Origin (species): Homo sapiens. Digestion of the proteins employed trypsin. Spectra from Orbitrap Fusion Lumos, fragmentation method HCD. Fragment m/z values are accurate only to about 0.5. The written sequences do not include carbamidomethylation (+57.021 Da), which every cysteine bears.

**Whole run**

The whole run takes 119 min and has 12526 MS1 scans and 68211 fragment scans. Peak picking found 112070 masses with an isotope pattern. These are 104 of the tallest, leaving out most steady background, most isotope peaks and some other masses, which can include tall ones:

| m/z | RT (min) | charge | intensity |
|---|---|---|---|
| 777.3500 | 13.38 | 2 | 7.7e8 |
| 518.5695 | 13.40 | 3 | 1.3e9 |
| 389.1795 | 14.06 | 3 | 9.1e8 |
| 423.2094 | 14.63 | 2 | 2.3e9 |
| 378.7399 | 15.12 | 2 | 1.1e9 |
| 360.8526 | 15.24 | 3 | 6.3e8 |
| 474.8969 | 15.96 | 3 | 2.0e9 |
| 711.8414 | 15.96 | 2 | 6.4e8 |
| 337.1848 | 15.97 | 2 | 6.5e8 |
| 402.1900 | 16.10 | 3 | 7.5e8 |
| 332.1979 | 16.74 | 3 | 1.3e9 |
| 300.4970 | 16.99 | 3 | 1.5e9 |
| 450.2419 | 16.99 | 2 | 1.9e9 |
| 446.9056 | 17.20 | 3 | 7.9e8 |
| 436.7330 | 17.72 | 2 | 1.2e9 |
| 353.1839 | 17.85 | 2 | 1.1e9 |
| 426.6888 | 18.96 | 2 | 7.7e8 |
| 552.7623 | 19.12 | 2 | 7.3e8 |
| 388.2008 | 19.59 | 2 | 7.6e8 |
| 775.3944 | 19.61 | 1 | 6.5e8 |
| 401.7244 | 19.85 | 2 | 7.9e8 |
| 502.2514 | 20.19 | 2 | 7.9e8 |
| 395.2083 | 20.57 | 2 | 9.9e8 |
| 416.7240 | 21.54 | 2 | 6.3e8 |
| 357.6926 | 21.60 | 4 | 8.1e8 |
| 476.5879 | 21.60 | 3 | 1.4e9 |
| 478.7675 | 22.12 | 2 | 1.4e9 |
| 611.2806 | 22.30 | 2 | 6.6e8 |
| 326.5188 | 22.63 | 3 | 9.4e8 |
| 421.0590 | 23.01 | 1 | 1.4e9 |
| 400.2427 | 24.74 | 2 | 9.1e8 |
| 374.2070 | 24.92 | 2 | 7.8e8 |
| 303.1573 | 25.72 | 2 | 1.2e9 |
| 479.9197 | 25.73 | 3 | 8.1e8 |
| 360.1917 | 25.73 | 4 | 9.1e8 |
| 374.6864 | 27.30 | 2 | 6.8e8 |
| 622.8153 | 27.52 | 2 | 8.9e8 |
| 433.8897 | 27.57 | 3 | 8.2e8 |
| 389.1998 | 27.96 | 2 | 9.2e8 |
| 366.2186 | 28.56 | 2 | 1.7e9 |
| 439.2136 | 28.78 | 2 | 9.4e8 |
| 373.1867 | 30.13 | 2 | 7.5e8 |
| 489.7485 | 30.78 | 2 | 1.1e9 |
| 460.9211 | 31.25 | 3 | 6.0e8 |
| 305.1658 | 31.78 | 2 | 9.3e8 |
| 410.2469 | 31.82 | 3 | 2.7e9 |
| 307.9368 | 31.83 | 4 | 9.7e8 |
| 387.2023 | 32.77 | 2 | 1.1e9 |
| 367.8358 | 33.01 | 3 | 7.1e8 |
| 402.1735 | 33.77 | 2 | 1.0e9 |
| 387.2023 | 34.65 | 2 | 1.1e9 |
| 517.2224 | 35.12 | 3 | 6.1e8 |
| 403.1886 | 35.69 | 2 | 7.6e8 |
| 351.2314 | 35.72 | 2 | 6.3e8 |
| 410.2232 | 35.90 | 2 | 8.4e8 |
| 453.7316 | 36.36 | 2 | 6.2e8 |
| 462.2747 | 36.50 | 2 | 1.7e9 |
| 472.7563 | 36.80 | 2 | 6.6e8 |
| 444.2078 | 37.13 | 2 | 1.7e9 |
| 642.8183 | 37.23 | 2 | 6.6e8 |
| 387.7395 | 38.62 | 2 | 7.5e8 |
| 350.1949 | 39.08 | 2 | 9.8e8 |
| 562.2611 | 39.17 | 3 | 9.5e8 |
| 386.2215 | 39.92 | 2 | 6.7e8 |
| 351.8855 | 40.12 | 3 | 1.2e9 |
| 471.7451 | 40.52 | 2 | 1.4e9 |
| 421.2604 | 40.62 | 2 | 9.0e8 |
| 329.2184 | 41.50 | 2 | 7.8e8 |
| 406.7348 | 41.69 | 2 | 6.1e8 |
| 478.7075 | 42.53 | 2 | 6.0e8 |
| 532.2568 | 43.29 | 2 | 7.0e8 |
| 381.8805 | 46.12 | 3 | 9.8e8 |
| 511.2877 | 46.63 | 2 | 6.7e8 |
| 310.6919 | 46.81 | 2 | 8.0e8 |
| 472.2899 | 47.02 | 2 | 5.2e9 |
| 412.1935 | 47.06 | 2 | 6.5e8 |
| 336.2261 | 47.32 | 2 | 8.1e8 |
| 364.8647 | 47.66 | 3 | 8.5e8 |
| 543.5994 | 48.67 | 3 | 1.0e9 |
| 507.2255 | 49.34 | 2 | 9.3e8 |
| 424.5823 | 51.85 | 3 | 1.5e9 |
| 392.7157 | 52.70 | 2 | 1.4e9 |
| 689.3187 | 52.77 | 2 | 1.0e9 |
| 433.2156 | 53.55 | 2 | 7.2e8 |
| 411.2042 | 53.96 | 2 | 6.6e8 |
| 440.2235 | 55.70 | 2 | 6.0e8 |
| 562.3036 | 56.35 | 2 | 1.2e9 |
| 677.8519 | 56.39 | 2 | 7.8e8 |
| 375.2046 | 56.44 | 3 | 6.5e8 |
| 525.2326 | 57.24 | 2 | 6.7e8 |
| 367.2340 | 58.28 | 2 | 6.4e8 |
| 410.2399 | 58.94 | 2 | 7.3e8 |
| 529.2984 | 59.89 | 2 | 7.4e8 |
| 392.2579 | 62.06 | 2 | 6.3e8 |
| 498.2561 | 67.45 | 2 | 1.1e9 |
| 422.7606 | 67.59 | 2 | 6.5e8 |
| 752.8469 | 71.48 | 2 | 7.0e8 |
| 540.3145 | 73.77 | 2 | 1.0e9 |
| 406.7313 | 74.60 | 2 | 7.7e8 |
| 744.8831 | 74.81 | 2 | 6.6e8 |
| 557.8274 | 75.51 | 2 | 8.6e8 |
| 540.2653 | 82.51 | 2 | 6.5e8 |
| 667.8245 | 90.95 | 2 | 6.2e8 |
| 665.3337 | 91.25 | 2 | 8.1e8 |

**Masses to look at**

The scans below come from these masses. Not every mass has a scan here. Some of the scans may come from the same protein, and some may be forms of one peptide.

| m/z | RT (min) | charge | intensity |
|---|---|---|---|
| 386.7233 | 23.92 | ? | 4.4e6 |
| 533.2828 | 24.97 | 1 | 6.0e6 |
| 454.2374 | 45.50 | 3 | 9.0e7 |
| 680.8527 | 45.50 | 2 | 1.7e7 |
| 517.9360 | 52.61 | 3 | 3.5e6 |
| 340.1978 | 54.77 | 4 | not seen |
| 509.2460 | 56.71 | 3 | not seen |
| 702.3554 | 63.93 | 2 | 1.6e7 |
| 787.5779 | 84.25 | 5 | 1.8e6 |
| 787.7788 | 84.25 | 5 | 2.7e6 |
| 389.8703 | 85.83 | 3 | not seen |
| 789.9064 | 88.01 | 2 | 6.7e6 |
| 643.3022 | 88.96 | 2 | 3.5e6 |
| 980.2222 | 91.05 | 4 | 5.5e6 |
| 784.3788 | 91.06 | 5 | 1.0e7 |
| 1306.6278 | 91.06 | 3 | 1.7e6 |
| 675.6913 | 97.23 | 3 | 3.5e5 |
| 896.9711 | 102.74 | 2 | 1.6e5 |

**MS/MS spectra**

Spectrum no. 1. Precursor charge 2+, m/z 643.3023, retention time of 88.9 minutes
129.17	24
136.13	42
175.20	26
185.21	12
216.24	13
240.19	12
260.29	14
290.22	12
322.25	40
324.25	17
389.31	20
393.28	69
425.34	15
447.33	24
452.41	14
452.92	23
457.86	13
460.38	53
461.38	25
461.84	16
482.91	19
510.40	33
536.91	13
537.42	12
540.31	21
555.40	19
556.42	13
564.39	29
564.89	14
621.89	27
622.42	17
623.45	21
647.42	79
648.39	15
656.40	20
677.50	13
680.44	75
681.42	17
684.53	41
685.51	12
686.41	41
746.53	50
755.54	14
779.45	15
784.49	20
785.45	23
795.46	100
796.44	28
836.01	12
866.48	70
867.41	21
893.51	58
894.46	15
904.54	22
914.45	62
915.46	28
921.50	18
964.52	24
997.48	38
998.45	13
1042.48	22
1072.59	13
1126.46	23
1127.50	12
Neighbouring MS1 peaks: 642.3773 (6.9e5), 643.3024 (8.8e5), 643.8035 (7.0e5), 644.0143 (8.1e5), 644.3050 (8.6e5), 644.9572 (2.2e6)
Interpretation: [Carbamyl]-DYAFVHFTSR
Probability: 0.75
Close rivals: nothing close
Labelled peaks: immonium Y 136.13; y1 175.20; b2 322.25; y5++ 324.25; b3 393.28; y7++ 447.33; y8++ 482.91; y4 510.40; b4 540.31; y9++ 564.39; y5 647.42; y5 M+1 648.39; y6 746.53; y7 893.51; y7 M+1 894.46; y8 964.52

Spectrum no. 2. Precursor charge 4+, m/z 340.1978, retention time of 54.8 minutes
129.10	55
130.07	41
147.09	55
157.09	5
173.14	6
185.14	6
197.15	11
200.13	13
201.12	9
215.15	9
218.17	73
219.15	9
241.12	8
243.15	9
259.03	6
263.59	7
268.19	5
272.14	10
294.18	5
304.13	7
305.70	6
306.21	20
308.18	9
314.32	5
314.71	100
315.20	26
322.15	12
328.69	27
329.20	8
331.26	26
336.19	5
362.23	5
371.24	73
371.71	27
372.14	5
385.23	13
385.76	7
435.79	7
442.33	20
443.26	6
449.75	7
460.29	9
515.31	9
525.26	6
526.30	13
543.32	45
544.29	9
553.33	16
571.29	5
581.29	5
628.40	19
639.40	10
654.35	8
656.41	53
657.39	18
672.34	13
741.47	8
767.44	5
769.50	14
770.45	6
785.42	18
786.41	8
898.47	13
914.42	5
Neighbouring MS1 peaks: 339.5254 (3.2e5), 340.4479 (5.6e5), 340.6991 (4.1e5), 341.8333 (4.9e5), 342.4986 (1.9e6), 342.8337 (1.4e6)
Interpretation: KREEILEEIAK
Probability: 0.99
Close rivals: nothing close
Labelled peaks: y1-H2O 129.10; y1 147.09; y2-H2O 200.13; y2 218.17; b2-NH3 268.19; b4++ 272.14; y3-NH3 314.32; b5++ 328.69; y3 331.26; b6++ 385.23; y4-H2O 442.33; b7++ 449.75; y4 460.29; a4 515.31; b4-H2O 525.26; b4-NH3 526.30; b4 543.32; b4 M+1 544.29; b5-NH3 639.40; b5 656.41; b5 M+1 657.39; b6 769.50; b6 M+1 770.45; b7 898.47

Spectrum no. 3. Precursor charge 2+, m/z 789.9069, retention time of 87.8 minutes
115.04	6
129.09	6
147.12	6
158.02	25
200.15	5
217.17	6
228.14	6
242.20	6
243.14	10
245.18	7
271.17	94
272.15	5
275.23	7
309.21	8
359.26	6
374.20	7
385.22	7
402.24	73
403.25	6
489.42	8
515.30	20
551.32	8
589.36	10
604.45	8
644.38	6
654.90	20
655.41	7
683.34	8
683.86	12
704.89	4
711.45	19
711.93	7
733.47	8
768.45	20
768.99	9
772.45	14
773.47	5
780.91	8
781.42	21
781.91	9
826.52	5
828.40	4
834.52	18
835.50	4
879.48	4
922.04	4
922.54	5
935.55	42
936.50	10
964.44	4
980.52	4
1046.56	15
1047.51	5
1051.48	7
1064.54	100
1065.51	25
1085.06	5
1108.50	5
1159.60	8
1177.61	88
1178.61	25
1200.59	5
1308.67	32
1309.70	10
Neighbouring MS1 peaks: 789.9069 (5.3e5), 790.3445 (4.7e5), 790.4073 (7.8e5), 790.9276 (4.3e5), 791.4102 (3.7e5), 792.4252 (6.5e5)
Interpretation: [Carbamyl]-NLMIETTEDTIKK
Probability: 0.90
Close rivals: nothing close
Labelled peaks: y1-H2O 129.09; y1 147.12; b1 158.02; a2 243.14; b2 271.17; y2 275.23; a3 374.20; b3-NH3 385.22; b3 402.24; b3 M+1 403.25; y4 489.42; b4 515.30; y10++ 589.36; y5 604.45; b5 644.38; y11++ 654.90; y12++ 711.45; y6 733.47; p-H2O++ 780.91; b7-H2O 828.40; y7 834.52; y7 M+1 835.50; y8 935.55; y8 M+1 936.50; y9-H2O 1046.56; y9 1064.54; y9 M+1 1065.51; y10-H2O 1159.60; y10 1177.61; y10 M+1 1178.61; y11 1308.67; y11 M+1 1309.70

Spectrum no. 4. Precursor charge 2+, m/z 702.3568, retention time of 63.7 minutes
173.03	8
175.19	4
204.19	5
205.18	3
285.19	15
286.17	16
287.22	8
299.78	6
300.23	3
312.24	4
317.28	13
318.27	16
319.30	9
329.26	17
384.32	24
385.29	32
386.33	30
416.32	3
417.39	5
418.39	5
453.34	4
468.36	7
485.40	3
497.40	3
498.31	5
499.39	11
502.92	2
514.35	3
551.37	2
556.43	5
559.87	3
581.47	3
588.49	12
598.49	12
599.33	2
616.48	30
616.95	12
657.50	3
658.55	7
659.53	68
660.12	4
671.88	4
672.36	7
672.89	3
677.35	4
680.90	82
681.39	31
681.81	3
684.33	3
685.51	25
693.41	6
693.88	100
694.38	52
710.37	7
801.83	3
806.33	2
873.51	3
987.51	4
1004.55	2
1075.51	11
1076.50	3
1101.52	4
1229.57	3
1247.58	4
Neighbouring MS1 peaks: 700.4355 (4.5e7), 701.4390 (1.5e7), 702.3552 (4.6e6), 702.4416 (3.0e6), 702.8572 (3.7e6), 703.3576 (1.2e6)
Interpretation: [Carbamyl]-ELNNYEIRPGR
Probability: 0.90
Close rivals: nothing close
Labelled peaks: b1 173.03; y1 175.19; b2 286.17; y5++ 299.78; y3-NH3 312.24; y3 329.26; y4-NH3 468.36; y4 485.40; y8++ 502.92; b4 514.35; y9++ 559.87; y5-NH3 581.47; y5 598.49; y5 M+1 599.33; y10++ 616.48; b5 677.35; p-H2O++ 693.41; y6-NH3 710.37; b6 806.33; y7-NH3 873.51; y8-NH3 987.51; y8 1004.55; b8 1075.51; b8 M+1 1076.50; y9-NH3 1101.52; b10 1229.57

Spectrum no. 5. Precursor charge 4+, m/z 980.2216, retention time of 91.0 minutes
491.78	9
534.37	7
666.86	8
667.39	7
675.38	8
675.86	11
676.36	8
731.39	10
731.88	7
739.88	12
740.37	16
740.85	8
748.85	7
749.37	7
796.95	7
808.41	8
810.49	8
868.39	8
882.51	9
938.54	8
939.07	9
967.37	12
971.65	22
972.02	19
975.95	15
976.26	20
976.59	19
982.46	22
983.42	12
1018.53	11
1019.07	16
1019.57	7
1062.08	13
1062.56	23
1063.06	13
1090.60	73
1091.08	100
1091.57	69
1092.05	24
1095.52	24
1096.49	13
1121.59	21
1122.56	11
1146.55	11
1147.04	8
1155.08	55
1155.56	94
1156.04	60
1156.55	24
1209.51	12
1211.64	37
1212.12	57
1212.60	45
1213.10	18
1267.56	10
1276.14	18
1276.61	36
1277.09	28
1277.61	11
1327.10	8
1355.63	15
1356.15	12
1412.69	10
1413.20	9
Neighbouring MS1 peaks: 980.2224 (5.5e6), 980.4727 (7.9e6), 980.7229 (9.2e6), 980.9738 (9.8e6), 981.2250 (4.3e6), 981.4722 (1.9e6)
Interpretation: EDAVHAMNNLNGTELEGSCLEVTLAKPVDKEQYSR
Probability: 0.90
Close rivals: nothing close
Labelled peaks: b9++ 491.78; b5-H2O 534.37; b14++ 748.85; y6 810.49; b8 868.39; y16++ 938.54; p-H2O++++ 975.95; b9 982.46; b9 M+1 983.42; y17++ 1018.53; y18++ 1062.08; y19++ 1090.60; b10 1095.52; b10 M+1 1096.49; y9 1121.59; y9 M+1 1122.56; y20++ 1155.56; b11 1209.51; y21++ 1212.12; y22++ 1276.61; y24++ 1355.63; y25++ 1412.69

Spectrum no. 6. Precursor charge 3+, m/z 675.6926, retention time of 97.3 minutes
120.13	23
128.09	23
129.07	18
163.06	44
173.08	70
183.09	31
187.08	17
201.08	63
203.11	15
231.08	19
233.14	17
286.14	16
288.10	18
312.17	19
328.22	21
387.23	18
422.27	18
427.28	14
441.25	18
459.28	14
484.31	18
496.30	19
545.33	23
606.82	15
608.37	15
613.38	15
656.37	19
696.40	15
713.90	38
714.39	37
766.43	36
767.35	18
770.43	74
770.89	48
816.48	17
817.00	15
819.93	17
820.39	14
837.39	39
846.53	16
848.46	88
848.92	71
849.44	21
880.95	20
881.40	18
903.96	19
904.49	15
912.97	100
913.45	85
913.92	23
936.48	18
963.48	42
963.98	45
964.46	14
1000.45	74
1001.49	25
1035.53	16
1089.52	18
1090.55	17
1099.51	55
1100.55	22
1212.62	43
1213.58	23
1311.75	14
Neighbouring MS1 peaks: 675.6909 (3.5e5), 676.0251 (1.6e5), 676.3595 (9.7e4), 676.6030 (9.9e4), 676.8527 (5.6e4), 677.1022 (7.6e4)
Interpretation: VTEGVLDVIVYASAADKM[Oxidation]K
Probability: 0.99
Close rivals: nothing close
Labelled peaks: a2 173.08; b2-H2O 183.09; b2 201.08; b3-H2O 312.17; b4 387.23; y3 422.27; y11++ 606.82; y5 608.37; y12++ 656.37; b7-H2O 696.40; y13++ 713.90; b7 714.39; y7 766.43; y7 M+1 767.35; y14++ 770.43; y15++ 819.93; y8 837.39; y16++ 848.46; y17-H2O++ 903.96; y17++ 912.97; y18++ 963.98; y9 1000.45; y9 M+1 1001.49; y10 1099.51; y10 M+1 1100.55; y11 1212.62; y11 M+1 1213.58; y12 1311.75

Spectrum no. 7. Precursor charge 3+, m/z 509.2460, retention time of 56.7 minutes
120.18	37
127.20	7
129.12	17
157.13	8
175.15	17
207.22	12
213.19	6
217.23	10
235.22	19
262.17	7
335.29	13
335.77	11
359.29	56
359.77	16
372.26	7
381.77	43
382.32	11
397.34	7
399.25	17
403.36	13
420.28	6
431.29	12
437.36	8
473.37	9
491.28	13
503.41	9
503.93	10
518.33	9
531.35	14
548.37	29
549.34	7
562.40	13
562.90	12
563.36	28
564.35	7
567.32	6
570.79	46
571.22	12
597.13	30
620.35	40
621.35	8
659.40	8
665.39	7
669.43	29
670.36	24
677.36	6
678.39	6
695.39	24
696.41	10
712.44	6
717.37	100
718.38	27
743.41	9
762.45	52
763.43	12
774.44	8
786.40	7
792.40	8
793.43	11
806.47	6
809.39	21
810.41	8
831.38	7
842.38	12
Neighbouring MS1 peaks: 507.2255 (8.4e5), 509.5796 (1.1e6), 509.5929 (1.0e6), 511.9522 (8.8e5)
Interpretation: KSFGQFNPGCVER
Probability: 0.99
Close rivals: nothing close
Labelled peaks: immonium F 120.18; y1-H2O 157.13; y1 175.15; a3 335.29; y6++ 359.29; y3 403.36; b4 420.28; b9-H2O++ 473.37; p-H2O+++ 503.41; b5-NH3 531.35; b5 548.37; b5 M+1 549.34; b10++ 562.40; y4 563.36; y4 M+1 564.35; y5 620.35; y5 M+1 621.35; b6-H2O 677.36; b6-NH3 678.39; b6 695.39; b6 M+1 696.41; y6 717.37; y6 M+1 718.38; b7 809.39; b7 M+1 810.41; y7 831.38

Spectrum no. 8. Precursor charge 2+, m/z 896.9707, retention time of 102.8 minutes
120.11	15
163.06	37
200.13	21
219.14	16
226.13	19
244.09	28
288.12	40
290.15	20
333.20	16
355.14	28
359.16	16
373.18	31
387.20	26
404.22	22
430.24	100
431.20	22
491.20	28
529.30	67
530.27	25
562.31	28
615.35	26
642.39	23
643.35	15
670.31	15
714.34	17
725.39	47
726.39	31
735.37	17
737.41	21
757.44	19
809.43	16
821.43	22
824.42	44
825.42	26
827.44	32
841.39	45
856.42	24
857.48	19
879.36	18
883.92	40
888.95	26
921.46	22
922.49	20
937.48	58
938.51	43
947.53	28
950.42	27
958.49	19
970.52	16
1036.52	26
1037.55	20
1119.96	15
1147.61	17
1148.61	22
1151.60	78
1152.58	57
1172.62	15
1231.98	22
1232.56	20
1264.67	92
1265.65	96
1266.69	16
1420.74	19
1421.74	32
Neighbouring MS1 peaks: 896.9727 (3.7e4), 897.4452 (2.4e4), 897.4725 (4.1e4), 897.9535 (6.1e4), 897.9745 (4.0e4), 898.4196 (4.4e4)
Interpretation: [Carbamyl]-VTEGVLDVIVYASAADK
Probability: 0.85
Close rivals: nothing close
Labelled peaks: b2-H2O 226.13; b2 244.09; y3 333.20; b3-H2O 355.14; b3 373.18; y4-NH3 387.20; y4 404.22; b4 430.24; b4 M+1 431.20; y5 491.20; b5 529.30; b5 M+1 530.27; y6 562.31; b6 642.39; y7 725.39; b7 757.44; y8 824.42; y8 M+1 825.42; b8 856.42; y9 937.48; y9 M+1 938.51; y10 1036.52; y10 M+1 1037.55; y11 1151.60; y11 M+1 1152.58; y12 1264.67; y14 1420.74

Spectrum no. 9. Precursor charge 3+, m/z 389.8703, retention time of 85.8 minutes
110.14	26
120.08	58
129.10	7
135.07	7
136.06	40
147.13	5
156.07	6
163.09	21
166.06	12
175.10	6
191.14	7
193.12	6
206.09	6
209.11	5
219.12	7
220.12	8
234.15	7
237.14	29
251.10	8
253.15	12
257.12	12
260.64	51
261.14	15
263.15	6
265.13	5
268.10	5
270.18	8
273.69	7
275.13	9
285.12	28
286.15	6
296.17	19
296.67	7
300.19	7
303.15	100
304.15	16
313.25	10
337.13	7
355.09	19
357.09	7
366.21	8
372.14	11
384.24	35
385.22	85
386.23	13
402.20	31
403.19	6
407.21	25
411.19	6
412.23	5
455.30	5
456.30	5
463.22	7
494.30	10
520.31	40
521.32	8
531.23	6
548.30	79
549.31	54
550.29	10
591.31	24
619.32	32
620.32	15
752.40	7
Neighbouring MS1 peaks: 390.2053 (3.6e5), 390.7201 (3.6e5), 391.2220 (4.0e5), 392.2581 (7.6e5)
Interpretation: IRDYAFVHF
Probability: 0.90
Close rivals: LRDYAFVHF, probability 0.05
I/L variants: identical fragment masses.
Labelled peaks (first sequence): immonium H 110.14; immonium F 120.08; immonium Y 136.06; y1 166.06; b2-NH3 253.15; b2 270.18; y4++ or b4++ 275.13; y2-H2O 285.12; y2 303.15; b3 385.22; b3 M+1 386.23; y3 402.20; y3 M+1 403.19; b4 548.30; b5 619.32

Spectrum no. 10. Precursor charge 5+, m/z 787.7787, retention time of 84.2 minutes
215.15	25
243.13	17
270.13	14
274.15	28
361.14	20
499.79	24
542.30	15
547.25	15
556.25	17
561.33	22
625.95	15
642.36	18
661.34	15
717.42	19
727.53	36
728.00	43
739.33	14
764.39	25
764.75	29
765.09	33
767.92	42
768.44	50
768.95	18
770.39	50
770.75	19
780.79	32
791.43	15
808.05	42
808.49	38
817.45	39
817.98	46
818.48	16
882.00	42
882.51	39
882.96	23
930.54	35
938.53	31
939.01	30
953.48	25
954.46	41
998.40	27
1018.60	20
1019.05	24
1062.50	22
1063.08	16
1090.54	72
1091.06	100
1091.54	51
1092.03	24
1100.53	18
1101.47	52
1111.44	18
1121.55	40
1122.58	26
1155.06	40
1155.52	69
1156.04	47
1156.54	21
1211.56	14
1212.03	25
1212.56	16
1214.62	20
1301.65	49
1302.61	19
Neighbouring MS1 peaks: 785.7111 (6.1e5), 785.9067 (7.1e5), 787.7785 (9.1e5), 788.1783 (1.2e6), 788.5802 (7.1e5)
Interpretation: EDAVHAM[Oxidation]NNLNGTELEGSCLEVTLAKPVDKEQYSR via the M+1 peak
Probability: 0.80
Close rivals: EDAVHAM[Oxidation]NNLN[Deamidated]GTELEGSCLEVTLAKPVDKEQYSR, probability 0.05
Labelled peaks (first sequence): b9++ 499.79; b10++ 556.25; y9++ 561.33; y12++ 717.42; y19+++ 727.53; y13++ 767.92; b7 770.39; y21+++ 808.49; y14++ 817.45; y15++ 882.00; y16++ or b26+++ 938.53; b9 998.40; y17++ 1018.60; y18++ 1062.50; y19++ 1090.54; b10 1111.44; y9 1121.55; y9 M+1 1122.58; y20++ 1155.52; y21++ 1212.03

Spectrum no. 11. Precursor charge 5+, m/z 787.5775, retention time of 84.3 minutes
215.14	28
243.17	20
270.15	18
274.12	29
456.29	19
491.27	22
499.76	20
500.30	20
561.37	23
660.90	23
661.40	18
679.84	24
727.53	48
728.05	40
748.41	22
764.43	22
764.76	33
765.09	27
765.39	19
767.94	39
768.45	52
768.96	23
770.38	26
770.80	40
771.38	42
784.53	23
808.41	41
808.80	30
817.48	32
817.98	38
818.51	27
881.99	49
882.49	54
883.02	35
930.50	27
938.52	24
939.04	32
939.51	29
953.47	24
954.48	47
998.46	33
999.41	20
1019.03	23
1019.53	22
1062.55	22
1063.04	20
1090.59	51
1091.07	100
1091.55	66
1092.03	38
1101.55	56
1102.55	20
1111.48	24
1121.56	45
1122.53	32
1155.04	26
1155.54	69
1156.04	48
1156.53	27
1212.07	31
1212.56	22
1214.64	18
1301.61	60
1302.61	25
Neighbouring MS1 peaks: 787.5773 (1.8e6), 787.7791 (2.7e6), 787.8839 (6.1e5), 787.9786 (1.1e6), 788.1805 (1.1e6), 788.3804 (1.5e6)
Relative to scan 5, this peptide measures about 15.99 Da heavier. The peaks in common include that scan's y9, y19++, y20++ and y21++. Shifted by that mass, divided by the ion's charge: that scan's b9 to 998.46, b9++ to 499.76, b10 to 1111.48.
Interpretation: EDAVHAM[Oxidation]NNLNGTELEGSCLEVTLAKPVDKEQYSR
Probability: 0.90
Close rivals: nothing close
Labelled peaks: b9++ 499.76; y9++ 561.37; y11++ 660.90; y19+++ 727.53; b7 770.38; y20+++ 770.80; y21+++ 808.41; y14++ 817.48; y15++ 881.99; y16++ or b26+++ 938.52; b9 998.46; b9 M+1 999.41; y19++ 1090.59; b10 1111.48; y9 1121.56; y9 M+1 1122.53; y20++ 1155.54; y21++ 1212.07

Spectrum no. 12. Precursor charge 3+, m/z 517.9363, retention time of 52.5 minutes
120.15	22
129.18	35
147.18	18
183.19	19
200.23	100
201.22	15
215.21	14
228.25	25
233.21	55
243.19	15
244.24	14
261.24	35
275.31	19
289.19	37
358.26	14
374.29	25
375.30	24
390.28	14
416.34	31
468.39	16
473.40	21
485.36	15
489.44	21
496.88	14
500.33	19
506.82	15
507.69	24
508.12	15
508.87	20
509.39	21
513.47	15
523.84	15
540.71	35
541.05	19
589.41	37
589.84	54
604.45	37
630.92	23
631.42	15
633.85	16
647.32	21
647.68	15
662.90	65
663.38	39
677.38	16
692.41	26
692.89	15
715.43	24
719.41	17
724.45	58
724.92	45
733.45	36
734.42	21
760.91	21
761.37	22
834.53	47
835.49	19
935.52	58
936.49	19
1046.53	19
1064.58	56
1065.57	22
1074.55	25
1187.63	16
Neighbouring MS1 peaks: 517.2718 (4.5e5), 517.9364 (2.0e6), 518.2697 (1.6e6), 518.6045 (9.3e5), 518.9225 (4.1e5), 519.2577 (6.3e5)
Compared with scan 3, this peptide measures about 27.01 Da lighter. Recurring here: that scan's y2, y4, y5, y6, y7, y8, y9 and y10++.
Interpretation: NLM[Oxidation]IETTEDTIKK
Probability: 0.99
Close rivals: nothing close
Labelled peaks: y1-H2O 129.18; y1 147.18; a2 200.23; b2 228.25; y2 275.31; b3-NH3 or y6-H2O++ 358.26; y8++ 468.39; y4 489.44; y10++ 589.41; y5 604.45; y11++ 662.90; y6-H2O 715.43; y12++ 719.41; y6 733.45; y6 M+1 734.42; y7 834.53; y7 M+1 835.49; y8 935.52; y8 M+1 936.49; b9-NH3 or y9-H2O 1046.53; y9 1064.58; y9 M+1 1065.57

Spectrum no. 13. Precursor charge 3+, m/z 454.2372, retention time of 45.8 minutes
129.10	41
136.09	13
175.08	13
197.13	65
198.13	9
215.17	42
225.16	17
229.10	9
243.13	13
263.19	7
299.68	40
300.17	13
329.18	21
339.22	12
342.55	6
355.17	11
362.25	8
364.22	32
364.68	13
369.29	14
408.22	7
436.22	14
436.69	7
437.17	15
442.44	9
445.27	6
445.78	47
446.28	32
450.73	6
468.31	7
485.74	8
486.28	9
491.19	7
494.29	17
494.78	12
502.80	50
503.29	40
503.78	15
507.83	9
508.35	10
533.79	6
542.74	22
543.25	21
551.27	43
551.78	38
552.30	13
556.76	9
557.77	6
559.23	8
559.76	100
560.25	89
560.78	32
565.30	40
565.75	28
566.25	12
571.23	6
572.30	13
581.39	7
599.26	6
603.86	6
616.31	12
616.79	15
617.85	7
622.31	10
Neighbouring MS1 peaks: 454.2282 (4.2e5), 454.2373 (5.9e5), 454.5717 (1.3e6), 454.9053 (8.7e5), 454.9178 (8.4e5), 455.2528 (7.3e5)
Relative to scan 4, the neutral mass is about 43.01 Da lighter. Recurring here: that scan's y1, y3, y5++, y8++ and y9++. Moved by the same mass: scan 4's b2 to 243.13.
Interpretation: ELNNYEIRPGR
Probability: 0.99
Close rivals: nothing close
Labelled peaks: immonium Y 136.09; y1 175.08; a2 215.17; b2-H2O 225.16; b2 243.13; y5++ 299.68; y3 329.18; b3-H2O 339.22; y6++ 364.22; y7++ 445.78; y4-NH3 468.31; y8++ 502.80; y9++ 559.76; b9++ 565.30; y5-NH3 581.39; y10++ or b5-H2O 616.31

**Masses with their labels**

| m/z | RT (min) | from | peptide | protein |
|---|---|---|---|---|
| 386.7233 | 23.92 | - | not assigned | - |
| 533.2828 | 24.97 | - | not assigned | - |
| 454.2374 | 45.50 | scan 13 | ELNNYEIRPGR | RBM47 |
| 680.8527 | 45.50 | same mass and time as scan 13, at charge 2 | ELNNYEIRPGR | RBM47 |
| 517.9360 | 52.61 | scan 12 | NLM[Oxidation]IETTEDTIKK | RBM47 |
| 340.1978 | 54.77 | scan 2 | KREEILEEIAK | RBM47 |
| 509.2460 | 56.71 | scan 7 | KSFGQFNPGCVER | RBM47 |
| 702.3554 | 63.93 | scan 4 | [Carbamyl]-ELNNYEIRPGR | RBM47 |
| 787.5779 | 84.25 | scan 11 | EDAVHAM[Oxidation]NNLNGTELEGSCLEVTLAKPVDKEQYSR | RBM47 |
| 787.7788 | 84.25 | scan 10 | EDAVHAM[Oxidation]NNLNGTELEGSCLEVTLAKPVDKEQYSR via the M+1 peak (modification uncertain) | RBM47 |
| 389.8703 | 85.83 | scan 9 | IRDYAFVHF | RBM47 (or a close relative) |
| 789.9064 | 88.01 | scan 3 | [Carbamyl]-NLMIETTEDTIKK | RBM47 |
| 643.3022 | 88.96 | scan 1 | [Carbamyl]-DYAFVHFTSR (uncertain) | RBM47, if the peptide is right |
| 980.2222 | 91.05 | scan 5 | EDAVHAMNNLNGTELEGSCLEVTLAKPVDKEQYSR | RBM47 |
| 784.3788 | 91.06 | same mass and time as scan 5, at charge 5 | EDAVHAMNNLNGTELEGSCLEVTLAKPVDKEQYSR | RBM47 |
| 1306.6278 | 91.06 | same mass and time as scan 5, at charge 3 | EDAVHAMNNLNGTELEGSCLEVTLAKPVDKEQYSR | RBM47 |
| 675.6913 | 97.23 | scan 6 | VTEGVLDVIVYASAADKM[Oxidation]K | RBM47 |
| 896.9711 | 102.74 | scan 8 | [Carbamyl]-VTEGVLDVIVYASAADK | RBM47 |

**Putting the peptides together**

- Scans 2, 3, 4, 5, 6, 7, 8, 9, 10, 11, 12 and 13: 8 peptides of RNA-binding protein 47 (RBM47, A0AV96). These scans cover residues 130-140, 163-192, 252-276, 280-288 and 292-326 of its 593 residues. 1 of the peptides could also come from a close relative. Scan 1 may belong here too.